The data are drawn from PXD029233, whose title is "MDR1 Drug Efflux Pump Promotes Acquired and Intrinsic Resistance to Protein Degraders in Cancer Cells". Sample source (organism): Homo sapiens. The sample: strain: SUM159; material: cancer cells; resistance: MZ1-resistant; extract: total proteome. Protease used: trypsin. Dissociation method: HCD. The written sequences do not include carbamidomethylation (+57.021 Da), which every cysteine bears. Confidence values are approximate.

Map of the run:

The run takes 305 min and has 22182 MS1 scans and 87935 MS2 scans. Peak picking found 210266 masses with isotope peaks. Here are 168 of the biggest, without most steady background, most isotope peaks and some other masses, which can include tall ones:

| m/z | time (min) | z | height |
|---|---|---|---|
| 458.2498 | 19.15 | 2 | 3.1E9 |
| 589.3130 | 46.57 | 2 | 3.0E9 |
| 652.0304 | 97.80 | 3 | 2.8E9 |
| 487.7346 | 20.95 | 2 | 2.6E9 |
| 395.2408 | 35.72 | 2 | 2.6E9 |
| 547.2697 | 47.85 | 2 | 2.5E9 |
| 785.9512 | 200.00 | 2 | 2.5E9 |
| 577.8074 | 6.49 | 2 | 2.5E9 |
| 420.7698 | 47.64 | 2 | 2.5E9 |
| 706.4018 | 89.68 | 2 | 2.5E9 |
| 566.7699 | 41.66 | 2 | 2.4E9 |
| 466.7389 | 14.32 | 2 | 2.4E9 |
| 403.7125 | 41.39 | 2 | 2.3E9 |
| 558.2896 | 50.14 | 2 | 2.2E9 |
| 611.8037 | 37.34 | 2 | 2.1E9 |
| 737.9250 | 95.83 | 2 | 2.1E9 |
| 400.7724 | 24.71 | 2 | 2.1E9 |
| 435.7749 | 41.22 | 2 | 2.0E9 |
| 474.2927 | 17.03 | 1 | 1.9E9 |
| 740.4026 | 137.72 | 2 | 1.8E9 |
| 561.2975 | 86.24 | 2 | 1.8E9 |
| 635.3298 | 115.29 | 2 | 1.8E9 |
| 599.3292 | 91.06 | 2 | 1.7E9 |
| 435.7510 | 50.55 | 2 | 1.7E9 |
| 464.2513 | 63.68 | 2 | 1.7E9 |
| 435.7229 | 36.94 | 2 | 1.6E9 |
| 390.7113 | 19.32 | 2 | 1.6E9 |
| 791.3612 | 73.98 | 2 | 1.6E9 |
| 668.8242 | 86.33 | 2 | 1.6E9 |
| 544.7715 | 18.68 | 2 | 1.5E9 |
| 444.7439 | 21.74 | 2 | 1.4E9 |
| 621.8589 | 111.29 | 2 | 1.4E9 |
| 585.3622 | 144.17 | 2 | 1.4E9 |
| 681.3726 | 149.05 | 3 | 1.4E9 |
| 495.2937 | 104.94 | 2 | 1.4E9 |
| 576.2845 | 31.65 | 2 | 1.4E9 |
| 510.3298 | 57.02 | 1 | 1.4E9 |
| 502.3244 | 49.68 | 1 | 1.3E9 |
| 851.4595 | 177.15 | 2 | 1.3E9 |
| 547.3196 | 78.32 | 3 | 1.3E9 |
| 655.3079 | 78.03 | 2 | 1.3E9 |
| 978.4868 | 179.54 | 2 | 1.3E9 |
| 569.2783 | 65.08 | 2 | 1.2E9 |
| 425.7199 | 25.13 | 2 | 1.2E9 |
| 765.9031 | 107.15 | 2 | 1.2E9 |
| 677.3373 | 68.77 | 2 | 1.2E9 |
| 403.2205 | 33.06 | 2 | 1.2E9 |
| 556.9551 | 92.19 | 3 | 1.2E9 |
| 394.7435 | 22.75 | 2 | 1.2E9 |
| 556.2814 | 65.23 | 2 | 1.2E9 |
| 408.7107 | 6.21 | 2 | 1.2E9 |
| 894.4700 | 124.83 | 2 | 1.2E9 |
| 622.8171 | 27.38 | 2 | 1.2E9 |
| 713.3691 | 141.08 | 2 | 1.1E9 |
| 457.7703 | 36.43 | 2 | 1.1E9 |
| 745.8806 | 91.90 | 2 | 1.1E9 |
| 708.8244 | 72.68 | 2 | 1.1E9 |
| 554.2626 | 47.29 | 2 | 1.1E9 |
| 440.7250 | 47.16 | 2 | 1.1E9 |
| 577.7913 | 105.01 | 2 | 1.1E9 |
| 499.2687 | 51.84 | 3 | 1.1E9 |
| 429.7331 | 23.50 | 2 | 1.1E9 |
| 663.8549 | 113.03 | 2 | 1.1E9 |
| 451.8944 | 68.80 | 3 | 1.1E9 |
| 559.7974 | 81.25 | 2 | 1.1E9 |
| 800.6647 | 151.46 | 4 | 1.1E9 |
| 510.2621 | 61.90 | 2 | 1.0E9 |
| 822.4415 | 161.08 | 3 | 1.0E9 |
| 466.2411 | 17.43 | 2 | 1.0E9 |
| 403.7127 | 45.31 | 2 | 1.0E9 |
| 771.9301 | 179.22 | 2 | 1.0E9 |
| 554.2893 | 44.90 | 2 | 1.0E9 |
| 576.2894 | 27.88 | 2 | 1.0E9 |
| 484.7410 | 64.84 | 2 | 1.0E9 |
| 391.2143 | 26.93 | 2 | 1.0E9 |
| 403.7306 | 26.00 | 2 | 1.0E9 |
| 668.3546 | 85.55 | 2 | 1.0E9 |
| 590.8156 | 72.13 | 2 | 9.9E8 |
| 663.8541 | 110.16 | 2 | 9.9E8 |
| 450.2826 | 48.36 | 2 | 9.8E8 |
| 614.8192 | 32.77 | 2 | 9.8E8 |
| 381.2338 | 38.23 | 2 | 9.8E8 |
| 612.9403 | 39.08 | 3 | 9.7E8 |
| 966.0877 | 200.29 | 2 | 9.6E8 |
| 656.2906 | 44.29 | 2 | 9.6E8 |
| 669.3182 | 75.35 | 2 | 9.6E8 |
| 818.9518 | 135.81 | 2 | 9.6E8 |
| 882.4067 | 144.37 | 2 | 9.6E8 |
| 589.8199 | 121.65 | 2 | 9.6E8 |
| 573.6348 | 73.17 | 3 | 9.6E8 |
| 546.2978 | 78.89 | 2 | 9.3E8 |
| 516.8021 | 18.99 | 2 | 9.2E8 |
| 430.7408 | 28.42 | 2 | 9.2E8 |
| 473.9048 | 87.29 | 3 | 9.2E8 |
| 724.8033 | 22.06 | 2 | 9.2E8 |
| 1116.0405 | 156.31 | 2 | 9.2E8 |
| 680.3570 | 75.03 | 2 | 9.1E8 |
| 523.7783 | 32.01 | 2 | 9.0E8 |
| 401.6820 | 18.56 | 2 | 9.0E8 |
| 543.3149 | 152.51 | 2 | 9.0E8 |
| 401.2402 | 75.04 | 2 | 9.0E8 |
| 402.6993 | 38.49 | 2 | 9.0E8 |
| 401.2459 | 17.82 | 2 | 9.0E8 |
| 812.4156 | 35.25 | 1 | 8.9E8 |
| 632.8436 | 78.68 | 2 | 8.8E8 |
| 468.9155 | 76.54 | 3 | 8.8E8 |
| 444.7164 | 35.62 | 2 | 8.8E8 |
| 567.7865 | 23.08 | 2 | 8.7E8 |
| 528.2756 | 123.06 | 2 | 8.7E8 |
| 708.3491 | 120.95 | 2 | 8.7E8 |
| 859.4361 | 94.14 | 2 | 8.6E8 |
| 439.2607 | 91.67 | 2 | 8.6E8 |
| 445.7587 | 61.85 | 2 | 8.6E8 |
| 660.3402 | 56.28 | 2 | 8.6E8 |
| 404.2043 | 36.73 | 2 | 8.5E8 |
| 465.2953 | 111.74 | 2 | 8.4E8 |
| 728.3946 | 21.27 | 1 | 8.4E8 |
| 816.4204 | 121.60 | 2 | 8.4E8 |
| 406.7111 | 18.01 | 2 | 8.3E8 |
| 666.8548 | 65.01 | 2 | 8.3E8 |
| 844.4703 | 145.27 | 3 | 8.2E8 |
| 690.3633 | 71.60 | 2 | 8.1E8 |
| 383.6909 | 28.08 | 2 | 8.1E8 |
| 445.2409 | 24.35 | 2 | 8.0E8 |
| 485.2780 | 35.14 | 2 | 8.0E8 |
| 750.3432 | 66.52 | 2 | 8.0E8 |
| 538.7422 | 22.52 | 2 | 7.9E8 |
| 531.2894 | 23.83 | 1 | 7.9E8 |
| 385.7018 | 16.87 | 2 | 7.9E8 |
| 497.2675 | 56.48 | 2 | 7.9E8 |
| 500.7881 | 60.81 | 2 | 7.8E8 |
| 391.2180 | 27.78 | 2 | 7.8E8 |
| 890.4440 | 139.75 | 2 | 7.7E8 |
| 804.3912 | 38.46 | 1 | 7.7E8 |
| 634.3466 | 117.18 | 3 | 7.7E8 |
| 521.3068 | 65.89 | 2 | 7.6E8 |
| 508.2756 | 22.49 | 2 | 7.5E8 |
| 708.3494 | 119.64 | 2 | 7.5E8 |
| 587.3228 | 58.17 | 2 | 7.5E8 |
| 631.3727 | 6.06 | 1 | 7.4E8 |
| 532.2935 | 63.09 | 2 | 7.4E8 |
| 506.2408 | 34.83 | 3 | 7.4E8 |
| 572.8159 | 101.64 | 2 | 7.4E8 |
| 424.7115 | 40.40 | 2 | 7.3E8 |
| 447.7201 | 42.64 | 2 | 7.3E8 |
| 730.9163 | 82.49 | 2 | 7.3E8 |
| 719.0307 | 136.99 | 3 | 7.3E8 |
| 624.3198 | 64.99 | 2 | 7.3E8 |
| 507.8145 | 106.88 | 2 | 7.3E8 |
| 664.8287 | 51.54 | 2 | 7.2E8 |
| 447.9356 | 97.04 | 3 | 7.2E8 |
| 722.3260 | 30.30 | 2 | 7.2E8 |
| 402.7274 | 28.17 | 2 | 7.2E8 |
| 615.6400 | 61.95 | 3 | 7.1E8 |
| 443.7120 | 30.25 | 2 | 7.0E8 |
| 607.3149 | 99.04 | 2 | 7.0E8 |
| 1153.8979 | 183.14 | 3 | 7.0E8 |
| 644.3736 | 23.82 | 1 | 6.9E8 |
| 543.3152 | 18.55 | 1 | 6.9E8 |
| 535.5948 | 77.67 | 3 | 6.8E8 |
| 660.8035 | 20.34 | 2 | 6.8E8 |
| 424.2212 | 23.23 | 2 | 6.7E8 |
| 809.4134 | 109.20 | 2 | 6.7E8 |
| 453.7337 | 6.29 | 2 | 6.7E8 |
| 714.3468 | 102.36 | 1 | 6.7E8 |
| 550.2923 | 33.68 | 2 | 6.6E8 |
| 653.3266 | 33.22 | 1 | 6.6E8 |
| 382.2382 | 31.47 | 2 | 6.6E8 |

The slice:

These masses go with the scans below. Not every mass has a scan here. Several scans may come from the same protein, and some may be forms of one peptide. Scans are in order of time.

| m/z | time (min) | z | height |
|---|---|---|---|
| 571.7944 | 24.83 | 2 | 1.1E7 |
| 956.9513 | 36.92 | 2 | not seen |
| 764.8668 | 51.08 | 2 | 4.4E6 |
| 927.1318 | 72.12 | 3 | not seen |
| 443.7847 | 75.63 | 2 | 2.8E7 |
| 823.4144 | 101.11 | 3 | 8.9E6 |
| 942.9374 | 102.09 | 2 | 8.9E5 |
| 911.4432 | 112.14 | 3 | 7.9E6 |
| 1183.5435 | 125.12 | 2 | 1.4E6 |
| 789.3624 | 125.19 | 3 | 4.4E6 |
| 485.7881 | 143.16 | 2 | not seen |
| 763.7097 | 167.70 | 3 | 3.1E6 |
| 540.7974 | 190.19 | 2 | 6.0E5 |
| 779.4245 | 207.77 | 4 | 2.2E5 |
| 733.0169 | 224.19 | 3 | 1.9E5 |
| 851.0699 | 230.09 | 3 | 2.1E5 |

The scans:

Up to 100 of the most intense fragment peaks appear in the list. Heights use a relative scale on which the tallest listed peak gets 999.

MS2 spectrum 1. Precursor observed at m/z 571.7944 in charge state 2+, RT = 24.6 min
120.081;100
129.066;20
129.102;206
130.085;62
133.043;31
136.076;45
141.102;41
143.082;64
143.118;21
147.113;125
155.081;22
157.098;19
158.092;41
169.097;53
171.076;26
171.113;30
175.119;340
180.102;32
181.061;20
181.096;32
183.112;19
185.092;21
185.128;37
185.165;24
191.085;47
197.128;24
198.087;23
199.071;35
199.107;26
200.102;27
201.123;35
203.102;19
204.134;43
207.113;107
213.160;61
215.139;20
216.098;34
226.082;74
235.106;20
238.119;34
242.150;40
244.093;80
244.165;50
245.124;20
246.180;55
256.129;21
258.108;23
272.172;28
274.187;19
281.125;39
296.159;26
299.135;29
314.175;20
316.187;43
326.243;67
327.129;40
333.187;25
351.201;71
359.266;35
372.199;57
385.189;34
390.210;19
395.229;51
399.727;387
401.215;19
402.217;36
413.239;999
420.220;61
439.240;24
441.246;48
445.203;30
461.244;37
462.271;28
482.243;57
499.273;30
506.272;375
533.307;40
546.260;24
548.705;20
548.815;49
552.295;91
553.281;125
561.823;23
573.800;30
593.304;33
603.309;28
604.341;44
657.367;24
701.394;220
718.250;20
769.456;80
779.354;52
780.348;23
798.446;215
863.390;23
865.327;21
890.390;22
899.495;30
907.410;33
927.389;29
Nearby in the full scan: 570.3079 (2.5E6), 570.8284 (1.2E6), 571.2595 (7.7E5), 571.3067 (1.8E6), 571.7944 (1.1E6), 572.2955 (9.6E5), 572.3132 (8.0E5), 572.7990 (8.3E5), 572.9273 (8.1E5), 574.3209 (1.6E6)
Leading candidate: ENTPPALSGTR
Match confidence: secure, 99%
Source protein: Ribonucleoside-diphosphate reductase subunit M2 (RRM2, P31350)
Assigned peaks:
m/z 158.09: y1-NH3
m/z 175.12: y1
m/z 216.10: a2
m/z 226.08: b2-H2O
m/z 244.09: b2
m/z 296.16: internal TPP
m/z 327.13: b3-H2O
m/z 333.19: y3
m/z 351.20: y7++
m/z 399.73: y8++
m/z 420.22: y4
m/z 441.25: y9-H2O++
m/z 533.31: y5
m/z 604.34: y6
m/z 701.39: y7
m/z 798.45: y8
m/z 899.50: y9

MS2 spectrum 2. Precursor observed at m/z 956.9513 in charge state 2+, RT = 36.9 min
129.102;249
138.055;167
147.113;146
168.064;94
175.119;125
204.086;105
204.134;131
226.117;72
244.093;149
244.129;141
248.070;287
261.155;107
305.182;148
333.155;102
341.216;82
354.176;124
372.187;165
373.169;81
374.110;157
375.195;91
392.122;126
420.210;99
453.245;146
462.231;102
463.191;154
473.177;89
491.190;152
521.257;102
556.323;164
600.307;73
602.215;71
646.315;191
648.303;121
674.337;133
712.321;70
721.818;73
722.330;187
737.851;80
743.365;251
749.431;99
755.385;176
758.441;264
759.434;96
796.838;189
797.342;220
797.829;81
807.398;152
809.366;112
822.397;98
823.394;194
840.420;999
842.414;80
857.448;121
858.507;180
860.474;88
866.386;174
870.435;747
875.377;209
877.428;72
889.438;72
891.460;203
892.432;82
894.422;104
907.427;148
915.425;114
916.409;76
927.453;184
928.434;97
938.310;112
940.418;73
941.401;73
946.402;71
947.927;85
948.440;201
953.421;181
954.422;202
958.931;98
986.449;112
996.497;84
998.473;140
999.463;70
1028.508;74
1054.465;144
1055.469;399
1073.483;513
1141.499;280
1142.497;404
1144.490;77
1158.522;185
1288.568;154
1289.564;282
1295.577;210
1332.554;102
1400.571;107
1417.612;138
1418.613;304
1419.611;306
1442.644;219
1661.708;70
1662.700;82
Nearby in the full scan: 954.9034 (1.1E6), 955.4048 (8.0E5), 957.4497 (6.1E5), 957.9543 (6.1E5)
Leading candidate: GVNTVFHCASPPPSSNNK
Match confidence: secure, 99%
Source protein: Sterol-4-alpha-carboxylate 3-dehydrogenase, decarboxylating (NSDHL, Q15738)
Assigned peaks:
m/z 129.10: a2
m/z 147.11: y1
m/z 244.13: y2-NH3
m/z 261.16: y2
m/z 354.18: b4-H2O
m/z 372.19: b4
m/z 375.20: y3
m/z 453.25: b5-H2O
m/z 462.23: y4
m/z 600.31: b6-H2O
m/z 646.32: y6
m/z 721.82: y13++
m/z 743.37: y7
m/z 755.39: b7
m/z 823.39: y8-NH3
m/z 840.42: y8
m/z 875.38: b17-NH3++
m/z 915.43: b8
m/z 927.45: y9
m/z 928.43: y17++
m/z 948.44: precursor-NH3++
m/z 986.45: b9
m/z 1055.47: b10-H2O
m/z 1073.48: b10
m/z 1141.50: y11-NH3
m/z 1158.52: y11
m/z 1295.58: y12
m/z 1442.64: y13

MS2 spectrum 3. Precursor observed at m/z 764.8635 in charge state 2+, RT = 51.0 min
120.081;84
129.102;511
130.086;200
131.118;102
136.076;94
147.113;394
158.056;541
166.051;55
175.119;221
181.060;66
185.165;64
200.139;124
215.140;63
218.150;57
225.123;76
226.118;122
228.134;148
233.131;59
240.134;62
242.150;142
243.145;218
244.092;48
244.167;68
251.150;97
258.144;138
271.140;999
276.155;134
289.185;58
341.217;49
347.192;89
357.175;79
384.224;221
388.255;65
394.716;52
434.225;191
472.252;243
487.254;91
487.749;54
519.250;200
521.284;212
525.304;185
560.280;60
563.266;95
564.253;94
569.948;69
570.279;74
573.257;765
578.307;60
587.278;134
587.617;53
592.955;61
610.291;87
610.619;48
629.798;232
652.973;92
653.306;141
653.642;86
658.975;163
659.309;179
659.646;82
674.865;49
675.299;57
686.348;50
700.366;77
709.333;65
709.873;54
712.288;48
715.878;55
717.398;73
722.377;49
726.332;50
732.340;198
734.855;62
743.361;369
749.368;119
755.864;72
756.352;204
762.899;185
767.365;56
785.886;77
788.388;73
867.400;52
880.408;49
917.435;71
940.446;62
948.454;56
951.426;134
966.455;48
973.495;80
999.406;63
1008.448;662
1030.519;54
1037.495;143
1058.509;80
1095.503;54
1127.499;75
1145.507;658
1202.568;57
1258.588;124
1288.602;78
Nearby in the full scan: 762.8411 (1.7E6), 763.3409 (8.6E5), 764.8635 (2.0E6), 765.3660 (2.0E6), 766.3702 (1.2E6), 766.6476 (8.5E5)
Leading candidate: (+43.01)-NIIHGSDSVESAEK
Match confidence: probable, 90%
Source protein: Nucleoside diphosphate kinase A (NME1, P15531)
Assigned peaks:
m/z 129.10: y1-H2O
m/z 130.09: y1-NH3
m/z 147.11: y1
m/z 158.06: b1
m/z 243.15: a2
m/z 251.15: internal IH
m/z 258.14: y2-H2O
m/z 271.14: b2
m/z 276.16: y2
m/z 347.19: y3
m/z 384.22: b3
m/z 434.23: y4
m/z 521.28: b4
m/z 563.27: y5
m/z 564.25: y11-H2O++
m/z 573.26: y11++
m/z 578.31: b5
m/z 629.80: y12++
m/z 732.34: y7-NH3
m/z 749.37: y7
m/z 755.86: precursor-H2O++
m/z 756.35: precursor-NH3++
m/z 867.40: b8
m/z 948.45: b9-H2O
m/z 951.43: y9
m/z 966.46: b9
m/z 1008.45: y10
m/z 1095.50: b10
m/z 1127.50: y11-H2O
m/z 1145.51: y11
m/z 1258.59: y12

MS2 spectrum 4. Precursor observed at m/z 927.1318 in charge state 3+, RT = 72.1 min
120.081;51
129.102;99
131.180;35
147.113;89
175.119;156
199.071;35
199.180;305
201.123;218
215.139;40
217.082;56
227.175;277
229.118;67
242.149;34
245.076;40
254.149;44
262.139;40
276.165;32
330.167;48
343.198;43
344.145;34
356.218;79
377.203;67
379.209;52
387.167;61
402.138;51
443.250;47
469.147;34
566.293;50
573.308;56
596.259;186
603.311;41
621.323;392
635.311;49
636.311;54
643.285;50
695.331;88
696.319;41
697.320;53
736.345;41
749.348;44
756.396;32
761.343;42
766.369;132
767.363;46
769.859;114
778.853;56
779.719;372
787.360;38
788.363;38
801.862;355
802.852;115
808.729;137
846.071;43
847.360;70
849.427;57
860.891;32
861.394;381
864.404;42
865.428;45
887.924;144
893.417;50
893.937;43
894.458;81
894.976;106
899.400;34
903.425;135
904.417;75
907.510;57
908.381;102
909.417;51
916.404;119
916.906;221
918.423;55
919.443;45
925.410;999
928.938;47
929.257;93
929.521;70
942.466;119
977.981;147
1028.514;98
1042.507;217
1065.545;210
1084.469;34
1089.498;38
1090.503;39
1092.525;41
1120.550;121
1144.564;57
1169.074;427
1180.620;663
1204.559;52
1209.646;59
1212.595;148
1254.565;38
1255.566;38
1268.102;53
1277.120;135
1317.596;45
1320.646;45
Leading candidate: LLESPGVEAGEGEAEKEEAGAQGRPLR
Match confidence: probable, 90%
Source protein: Phostensin (PPP1R18, Q6NYC8)
Assigned peaks:
m/z 175.12: y1
m/z 199.18: a2
m/z 227.18: b2
m/z 254.15: internal PGV
m/z 330.17: internal LES
m/z 356.22: b3
m/z 443.25: b4
m/z 756.40: y14++
m/z 808.73: y24+++
m/z 849.43: y16++
m/z 942.47: y18++
m/z 977.98: y19++
m/z 1042.51: y20++
m/z 1120.55: y22++
m/z 1169.07: y23++
m/z 1212.60: y24++
m/z 1268.10: y25-H2O++
m/z 1277.12: y25++

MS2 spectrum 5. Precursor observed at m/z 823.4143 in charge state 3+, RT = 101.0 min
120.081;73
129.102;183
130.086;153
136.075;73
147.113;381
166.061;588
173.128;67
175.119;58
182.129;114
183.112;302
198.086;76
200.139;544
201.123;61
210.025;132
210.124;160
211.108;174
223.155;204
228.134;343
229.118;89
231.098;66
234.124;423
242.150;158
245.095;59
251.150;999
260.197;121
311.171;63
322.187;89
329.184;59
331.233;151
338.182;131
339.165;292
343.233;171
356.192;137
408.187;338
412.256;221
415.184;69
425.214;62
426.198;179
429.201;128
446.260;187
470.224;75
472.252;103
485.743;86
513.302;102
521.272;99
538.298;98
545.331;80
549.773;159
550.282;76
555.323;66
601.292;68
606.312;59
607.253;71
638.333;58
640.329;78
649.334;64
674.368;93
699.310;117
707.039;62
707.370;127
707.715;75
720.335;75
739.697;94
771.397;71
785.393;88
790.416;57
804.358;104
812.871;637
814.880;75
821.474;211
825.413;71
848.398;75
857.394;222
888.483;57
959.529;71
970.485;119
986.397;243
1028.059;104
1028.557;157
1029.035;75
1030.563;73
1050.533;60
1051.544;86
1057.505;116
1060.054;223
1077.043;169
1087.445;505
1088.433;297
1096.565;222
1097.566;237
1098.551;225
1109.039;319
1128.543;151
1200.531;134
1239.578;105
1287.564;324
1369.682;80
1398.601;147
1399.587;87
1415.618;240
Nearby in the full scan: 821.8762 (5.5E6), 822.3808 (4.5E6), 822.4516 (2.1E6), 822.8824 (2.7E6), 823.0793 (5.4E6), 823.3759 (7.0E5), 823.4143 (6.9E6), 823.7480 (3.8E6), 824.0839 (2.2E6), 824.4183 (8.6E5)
Leading candidate: no reliable match

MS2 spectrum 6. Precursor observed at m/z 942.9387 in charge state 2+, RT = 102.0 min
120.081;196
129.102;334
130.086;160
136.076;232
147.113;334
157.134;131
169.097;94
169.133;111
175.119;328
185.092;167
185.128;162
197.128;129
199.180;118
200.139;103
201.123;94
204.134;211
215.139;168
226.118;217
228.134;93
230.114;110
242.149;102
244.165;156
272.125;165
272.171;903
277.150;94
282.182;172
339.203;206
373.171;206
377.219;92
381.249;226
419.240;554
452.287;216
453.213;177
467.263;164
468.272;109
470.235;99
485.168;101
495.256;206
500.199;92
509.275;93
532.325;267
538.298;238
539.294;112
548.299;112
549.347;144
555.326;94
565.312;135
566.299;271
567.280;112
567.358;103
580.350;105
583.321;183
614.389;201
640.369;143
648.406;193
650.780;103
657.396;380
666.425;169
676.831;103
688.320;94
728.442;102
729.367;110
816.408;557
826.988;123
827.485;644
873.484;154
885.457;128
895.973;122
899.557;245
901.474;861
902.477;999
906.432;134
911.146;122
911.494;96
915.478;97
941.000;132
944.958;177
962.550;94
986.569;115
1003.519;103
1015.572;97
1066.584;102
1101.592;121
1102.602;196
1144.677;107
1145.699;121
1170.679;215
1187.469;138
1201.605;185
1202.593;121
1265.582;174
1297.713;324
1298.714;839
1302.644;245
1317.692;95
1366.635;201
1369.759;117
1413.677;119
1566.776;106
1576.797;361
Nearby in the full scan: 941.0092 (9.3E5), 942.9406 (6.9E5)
Leading candidate: STTTQTDM(+15.99)DENILFPR
Match confidence: probable, 90%
Source protein: Protein FAM83D (FAM83D, Q9H4H8)
Assigned peaks:
m/z 120.08: imm. F
m/z 175.12: y1
m/z 272.13: b3-H2O
m/z 272.17: y2
m/z 373.17: b4-H2O
m/z 419.24: y3
m/z 532.33: y4
m/z 1003.52: y8
m/z 1265.58: y10
m/z 1366.64: y11

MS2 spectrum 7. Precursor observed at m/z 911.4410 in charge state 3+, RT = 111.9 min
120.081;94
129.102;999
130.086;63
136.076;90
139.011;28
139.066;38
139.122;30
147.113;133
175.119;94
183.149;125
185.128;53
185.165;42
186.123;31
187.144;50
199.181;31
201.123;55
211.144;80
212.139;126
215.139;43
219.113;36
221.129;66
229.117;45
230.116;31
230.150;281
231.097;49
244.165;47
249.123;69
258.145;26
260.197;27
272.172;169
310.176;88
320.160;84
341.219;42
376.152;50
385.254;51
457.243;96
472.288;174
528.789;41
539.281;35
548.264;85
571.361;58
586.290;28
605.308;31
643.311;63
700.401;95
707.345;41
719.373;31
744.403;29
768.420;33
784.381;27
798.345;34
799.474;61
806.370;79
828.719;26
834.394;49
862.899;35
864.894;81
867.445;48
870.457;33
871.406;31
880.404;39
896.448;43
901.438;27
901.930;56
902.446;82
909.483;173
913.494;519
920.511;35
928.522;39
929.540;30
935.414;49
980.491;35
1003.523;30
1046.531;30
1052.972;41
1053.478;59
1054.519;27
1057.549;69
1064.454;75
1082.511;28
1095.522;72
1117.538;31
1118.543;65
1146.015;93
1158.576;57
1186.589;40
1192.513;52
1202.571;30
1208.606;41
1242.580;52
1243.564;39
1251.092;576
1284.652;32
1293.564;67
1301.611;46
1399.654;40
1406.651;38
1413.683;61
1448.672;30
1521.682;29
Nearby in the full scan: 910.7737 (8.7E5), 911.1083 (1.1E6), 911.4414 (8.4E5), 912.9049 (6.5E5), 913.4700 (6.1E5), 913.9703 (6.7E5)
Leading candidate: no reliable match

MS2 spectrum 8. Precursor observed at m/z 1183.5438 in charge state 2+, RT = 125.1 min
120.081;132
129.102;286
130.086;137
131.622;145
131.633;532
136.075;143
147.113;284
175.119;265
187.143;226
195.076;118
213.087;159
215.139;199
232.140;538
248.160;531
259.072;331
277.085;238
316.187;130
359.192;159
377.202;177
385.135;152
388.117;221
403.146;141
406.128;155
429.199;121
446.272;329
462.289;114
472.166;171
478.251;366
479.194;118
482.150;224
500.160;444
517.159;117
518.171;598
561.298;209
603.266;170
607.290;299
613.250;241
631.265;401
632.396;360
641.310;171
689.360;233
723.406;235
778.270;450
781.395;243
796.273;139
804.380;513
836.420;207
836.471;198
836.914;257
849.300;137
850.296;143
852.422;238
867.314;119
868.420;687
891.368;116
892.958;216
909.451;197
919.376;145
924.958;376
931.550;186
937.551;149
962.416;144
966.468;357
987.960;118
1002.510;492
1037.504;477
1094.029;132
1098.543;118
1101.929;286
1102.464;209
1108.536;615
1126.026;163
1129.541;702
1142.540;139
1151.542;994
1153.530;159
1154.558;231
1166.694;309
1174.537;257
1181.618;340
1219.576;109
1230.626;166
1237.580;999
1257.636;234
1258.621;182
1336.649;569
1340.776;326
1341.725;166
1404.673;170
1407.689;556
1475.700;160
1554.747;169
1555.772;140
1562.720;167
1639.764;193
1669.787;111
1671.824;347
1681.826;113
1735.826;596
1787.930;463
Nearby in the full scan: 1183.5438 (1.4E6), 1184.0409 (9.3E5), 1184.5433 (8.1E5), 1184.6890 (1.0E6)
Leading candidate: N(+0.98)GTEDLPYAM(+15.99)KPIDYYTETK
Match confidence: secure, 99%
Source protein: Sterol-4-alpha-carboxylate 3-dehydrogenase, decarboxylating (NSDHL, Q15738)
Assigned peaks:
m/z 129.10: y1-H2O
m/z 130.09: y1-NH3
m/z 136.08: imm. Y
m/z 147.11: y1
m/z 248.16: y2
m/z 359.19: y3-H2O
m/z 377.20: y3
m/z 385.14: b4-H2O
m/z 403.15: b4
m/z 478.25: y4
m/z 479.19: internal PYAM(+15.99)
m/z 500.16: b5-H2O
m/z 518.17: b5
m/z 603.27: a6
m/z 607.29: internal PYAM(+15.99)K
m/z 613.25: b6-H2O
m/z 631.27: b6
m/z 641.31: y5
m/z 804.38: y6
m/z 836.42: y14-CH4SO++
m/z 868.42: y14++
m/z 891.37: b8
m/z 892.96: y15-CH4SO++
m/z 924.96: y15++
m/z 962.42: b9
m/z 1094.03: y19-CH4SO++
m/z 1126.03: y19++
m/z 1129.54: y9
m/z 1151.54: precursor-CH4SO++
m/z 1174.54: precursor-H2O++
m/z 1257.64: y10
m/z 1404.67: y11
m/z 1475.70: y12
m/z 1562.72: b14
m/z 1671.82: y14-CH4SO
m/z 1735.83: y14

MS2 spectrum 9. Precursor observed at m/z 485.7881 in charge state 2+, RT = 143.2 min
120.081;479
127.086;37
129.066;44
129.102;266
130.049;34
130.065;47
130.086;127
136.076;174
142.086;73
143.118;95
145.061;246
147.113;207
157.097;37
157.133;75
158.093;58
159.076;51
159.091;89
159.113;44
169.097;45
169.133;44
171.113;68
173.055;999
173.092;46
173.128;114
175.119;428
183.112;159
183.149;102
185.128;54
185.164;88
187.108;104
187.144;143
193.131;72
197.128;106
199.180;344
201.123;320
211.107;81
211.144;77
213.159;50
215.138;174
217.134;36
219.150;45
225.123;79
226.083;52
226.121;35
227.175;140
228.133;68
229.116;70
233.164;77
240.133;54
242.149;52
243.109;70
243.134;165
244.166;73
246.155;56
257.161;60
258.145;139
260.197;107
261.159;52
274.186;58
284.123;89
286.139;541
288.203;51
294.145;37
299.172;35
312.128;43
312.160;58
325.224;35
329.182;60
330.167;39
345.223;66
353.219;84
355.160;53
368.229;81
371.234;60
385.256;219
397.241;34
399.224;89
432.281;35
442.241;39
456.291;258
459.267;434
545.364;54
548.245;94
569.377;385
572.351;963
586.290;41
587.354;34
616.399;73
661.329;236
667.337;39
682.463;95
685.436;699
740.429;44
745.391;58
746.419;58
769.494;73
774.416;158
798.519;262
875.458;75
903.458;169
Leading candidate: (+43.01)-EIIINAVR
Match confidence: probable, 90%
Source protein: Ribonucleoside-diphosphate reductase subunit M2 (RRM2, P31350)
Assigned peaks:
m/z 145.06: a1
m/z 158.09: y1-NH3
m/z 173.06: b1
m/z 175.12: y1
m/z 257.16: y2-NH3
m/z 258.15: a2
m/z 274.19: y2
m/z 286.14: b2
m/z 299.17: internal INA
m/z 345.22: y3
m/z 399.22: b3
m/z 442.24: y4-NH3
m/z 459.27: y4
m/z 572.35: y5
m/z 685.44: y6
m/z 798.52: y7

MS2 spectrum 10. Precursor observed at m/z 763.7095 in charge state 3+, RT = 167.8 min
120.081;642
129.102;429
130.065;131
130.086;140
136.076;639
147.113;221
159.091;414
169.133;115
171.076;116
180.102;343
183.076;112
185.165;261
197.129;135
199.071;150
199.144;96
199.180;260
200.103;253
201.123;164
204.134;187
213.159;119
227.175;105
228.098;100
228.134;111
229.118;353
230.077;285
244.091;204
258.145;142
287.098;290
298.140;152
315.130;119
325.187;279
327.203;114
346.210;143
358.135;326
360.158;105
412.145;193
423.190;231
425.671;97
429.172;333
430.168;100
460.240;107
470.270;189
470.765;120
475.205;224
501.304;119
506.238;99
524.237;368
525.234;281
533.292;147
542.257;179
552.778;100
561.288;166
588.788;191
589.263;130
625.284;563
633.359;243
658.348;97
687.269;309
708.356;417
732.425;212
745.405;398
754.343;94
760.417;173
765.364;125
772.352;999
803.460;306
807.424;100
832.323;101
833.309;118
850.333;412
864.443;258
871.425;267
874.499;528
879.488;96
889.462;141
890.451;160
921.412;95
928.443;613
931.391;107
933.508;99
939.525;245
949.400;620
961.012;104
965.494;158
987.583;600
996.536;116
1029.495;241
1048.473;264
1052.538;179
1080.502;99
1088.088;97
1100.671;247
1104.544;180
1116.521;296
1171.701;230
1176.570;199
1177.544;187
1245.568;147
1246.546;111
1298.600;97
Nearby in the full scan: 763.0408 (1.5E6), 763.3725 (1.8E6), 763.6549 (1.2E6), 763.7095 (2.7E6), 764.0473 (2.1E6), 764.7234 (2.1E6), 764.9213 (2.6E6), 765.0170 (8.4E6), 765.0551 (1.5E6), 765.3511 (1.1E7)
Leading candidate: VFRVENPFDFM(+15.99)ENISLEGK at M+2
Match confidence: probable, 90%
Source protein: Ribonucleoside-diphosphate reductase subunit M2 (RRM2, P31350)
Assigned peaks:
m/z 120.08: imm. F
m/z 129.10: y1-H2O
m/z 130.09: y1-NH3
m/z 147.11: y1
m/z 204.13: y2
m/z 258.15: y5-H2O++
m/z 533.29: y5
m/z 552.78: b9++
m/z 745.41: b6
m/z 760.42: y7
m/z 889.46: y8
m/z 1104.54: b9
m/z 1298.60: y11

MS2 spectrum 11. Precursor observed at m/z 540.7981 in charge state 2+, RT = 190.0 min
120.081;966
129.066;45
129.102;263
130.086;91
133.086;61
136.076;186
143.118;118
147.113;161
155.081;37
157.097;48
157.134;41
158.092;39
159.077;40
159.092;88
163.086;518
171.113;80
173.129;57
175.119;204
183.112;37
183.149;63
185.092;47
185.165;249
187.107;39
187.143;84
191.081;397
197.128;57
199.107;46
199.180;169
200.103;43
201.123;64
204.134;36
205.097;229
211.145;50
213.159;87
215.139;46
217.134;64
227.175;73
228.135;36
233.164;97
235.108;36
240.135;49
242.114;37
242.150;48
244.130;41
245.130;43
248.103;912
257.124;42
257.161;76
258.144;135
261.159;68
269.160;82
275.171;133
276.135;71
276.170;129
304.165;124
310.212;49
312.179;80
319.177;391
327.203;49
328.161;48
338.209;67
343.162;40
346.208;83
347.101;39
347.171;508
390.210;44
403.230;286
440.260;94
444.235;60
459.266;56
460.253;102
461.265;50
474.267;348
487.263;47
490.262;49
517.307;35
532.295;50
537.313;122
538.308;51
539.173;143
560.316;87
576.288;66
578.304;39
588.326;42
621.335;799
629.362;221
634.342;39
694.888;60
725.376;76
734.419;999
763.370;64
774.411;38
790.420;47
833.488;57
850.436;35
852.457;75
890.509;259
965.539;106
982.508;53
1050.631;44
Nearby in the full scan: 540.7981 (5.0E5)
Leading candidate: (+43.01)-FGVIFAGAQK
Match confidence: probable, 90%
Source protein: Phosphoserine aminotransferase (PSAT1, Q9Y617)
Assigned peaks:
m/z 120.08: imm. F
m/z 129.07: internal AG
m/z 129.10: y1-H2O
m/z 130.09: y1-NH3
m/z 147.11: y1
m/z 157.10: internal GV
m/z 163.09: a1
m/z 185.17: internal VI-CO
m/z 191.08: b1
m/z 200.10: internal AQ
m/z 213.16: internal VI
m/z 233.16: internal IF-CO
m/z 248.10: b2
m/z 257.12: internal GAQ
m/z 257.16: y2-H2O
m/z 258.14: y2-NH3
m/z 261.16: internal IF
m/z 275.17: y2
m/z 276.14: internal FAG
m/z 319.18: a3
m/z 328.16: internal AGAQ
m/z 346.21: y3
m/z 347.17: b3
m/z 403.23: y4
m/z 460.25: b4
m/z 474.27: y5
m/z 621.34: y6
m/z 734.42: y7
m/z 833.49: y8
m/z 890.51: y9

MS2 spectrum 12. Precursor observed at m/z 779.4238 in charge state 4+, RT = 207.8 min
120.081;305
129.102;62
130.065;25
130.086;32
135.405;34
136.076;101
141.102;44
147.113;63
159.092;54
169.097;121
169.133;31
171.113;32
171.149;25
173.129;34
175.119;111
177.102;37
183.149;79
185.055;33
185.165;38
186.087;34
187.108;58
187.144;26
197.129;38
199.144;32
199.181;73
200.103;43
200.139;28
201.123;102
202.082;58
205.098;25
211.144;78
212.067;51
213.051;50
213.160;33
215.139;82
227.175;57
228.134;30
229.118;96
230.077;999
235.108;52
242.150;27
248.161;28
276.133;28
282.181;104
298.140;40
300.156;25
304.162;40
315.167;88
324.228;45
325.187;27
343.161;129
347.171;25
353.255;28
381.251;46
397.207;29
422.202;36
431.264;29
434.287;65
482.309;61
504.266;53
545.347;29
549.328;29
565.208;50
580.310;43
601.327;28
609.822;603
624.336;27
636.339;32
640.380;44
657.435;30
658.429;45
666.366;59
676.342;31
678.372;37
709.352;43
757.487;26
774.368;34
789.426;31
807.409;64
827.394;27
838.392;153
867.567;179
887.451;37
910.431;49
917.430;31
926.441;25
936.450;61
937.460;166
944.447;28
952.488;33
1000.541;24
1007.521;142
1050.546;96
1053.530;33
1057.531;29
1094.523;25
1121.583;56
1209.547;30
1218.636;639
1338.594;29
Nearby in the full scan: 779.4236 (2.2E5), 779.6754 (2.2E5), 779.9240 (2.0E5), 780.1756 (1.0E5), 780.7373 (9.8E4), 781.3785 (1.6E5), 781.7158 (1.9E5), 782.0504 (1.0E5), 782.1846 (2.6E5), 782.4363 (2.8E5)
Leading candidate: LLESKEELDSLM(+15.99)TDETIANVPILILGNK
Match confidence: uncertain, 60%
Source protein: Small COPII coat GTPase SAR1B (SAR1B, Q9Y6B6), if the peptide is right
Assigned peaks:
m/z 129.10: y1-H2O
m/z 130.09: y1-NH3
m/z 147.11: y1
m/z 199.18: a2
m/z 227.18: b2
m/z 431.26: y4
m/z 434.29: y8++
m/z 657.44: y6
m/z 867.57: y8

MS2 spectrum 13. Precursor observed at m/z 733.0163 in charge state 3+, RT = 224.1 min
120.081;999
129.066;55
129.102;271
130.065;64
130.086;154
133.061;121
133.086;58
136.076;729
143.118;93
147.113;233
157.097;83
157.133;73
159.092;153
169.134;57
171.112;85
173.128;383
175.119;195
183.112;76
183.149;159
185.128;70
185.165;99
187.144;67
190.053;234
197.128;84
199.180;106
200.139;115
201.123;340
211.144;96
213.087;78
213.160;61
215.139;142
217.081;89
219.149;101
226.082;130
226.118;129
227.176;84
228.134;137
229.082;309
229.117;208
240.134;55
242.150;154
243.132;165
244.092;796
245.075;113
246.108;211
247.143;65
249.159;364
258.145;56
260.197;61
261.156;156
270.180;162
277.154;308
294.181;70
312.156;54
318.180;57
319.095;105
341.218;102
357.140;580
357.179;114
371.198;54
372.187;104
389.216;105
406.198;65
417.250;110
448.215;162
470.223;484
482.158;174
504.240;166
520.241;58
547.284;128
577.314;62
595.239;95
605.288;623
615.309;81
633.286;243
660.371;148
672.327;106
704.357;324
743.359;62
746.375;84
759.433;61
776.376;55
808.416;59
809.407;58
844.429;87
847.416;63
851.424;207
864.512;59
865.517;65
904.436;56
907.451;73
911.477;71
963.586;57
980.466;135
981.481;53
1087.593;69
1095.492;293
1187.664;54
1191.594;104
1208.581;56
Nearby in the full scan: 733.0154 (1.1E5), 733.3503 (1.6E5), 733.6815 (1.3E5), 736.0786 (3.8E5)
Leading candidate: (+42.01)-ADQLYLENIDEFVTDQNK
Match confidence: secure, 99%
Source protein: DNA polymerase delta subunit 3 (POLD3, Q15054)
Assigned peaks:
m/z 120.08: imm. F
m/z 129.10: y1-H2O
m/z 130.09: y1-NH3
m/z 136.08: imm. Y
m/z 147.11: y1
m/z 229.08: b2
m/z 261.16: y2
m/z 357.14: b3
m/z 357.18: internal DQL
m/z 372.19: y3-NH3
m/z 389.22: y3
m/z 406.20: internal YLE
m/z 470.22: b4
m/z 504.24: y4
m/z 520.24: internal DQLY
m/z 605.29: y5
m/z 633.29: b5
m/z 704.36: y6
m/z 746.38: b6
m/z 851.42: y7
m/z 980.47: y8
m/z 1095.49: y9
m/z 1208.58: y10

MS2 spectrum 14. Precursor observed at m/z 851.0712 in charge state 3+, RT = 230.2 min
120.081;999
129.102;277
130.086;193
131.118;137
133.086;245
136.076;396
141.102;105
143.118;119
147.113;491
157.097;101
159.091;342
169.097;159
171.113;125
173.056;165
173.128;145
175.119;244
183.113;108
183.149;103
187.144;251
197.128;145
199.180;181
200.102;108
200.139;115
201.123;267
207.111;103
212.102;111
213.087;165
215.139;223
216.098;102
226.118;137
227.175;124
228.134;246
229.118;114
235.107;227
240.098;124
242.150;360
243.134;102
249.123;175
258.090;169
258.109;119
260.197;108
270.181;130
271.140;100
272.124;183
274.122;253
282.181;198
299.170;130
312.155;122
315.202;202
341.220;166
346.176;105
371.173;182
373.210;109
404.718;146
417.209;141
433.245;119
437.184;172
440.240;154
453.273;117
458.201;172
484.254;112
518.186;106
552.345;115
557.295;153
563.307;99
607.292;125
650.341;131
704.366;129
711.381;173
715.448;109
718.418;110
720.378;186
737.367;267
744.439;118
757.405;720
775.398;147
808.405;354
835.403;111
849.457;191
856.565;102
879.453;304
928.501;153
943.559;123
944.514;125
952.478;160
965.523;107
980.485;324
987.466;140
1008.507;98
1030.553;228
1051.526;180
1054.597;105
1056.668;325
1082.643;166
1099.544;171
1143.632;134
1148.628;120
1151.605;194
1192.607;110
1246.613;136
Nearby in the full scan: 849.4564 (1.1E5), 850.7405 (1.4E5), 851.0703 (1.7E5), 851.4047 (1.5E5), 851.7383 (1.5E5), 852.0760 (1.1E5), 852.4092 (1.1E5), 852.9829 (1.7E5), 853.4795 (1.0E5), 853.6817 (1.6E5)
Leading candidate: unidentified

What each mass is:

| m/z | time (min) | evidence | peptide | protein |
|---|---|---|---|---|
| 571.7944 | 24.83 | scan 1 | ENTPPALSGTR | RRM2 |
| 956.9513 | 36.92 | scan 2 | GVNTVFHCASPPPSSNNK | NSDHL |
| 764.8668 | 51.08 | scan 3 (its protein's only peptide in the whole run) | (+43.01)-NIIHGSDSVESAEK | NME1 (rests on one peptide) |
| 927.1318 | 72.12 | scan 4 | LLESPGVEAGEGEAEKEEAGAQGRPLR | PPP1R18 |
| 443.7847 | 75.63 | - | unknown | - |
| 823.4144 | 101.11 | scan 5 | unknown | - |
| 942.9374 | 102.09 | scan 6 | STTTQTDM(+15.99)DENILFPR | FAM83D |
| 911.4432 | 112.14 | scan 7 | unknown | - |
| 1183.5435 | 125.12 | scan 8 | N(+0.98)GTEDLPYAM(+15.99)KPIDYYTETK | NSDHL |
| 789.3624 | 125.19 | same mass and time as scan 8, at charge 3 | N(+0.98)GTEDLPYAM(+15.99)KPIDYYTETK | NSDHL |
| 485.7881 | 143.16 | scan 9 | (+43.01)-EIIINAVR | RRM2 |
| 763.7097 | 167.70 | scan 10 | VFRVENPFDFM(+15.99)ENISLEGK at M+2 | RRM2 |
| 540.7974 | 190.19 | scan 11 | (+43.01)-FGVIFAGAQK | PSAT1 |
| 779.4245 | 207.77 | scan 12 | LLESKEELDSLM(+15.99)TDETIANVPILILGNK (uncertain) | SAR1B, if the peptide is right |
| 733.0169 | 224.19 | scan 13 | (+42.01)-ADQLYLENIDEFVTDQNK | POLD3 |
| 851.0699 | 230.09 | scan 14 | unknown | - |

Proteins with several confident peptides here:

- Scans 1, 9 and 10: 3 peptides of Ribonucleoside-diphosphate reductase subunit M2 (RRM2, P31350). These scans cover residues 31-41, 291-298 and 340-358 of its 389 residues.
- Scans 2 and 8: 2 peptides of Sterol-4-alpha-carboxylate 3-dehydrogenase, decarboxylating (NSDHL, Q15738). These scans cover residues 97-114 and 157-176 of its 373 residues.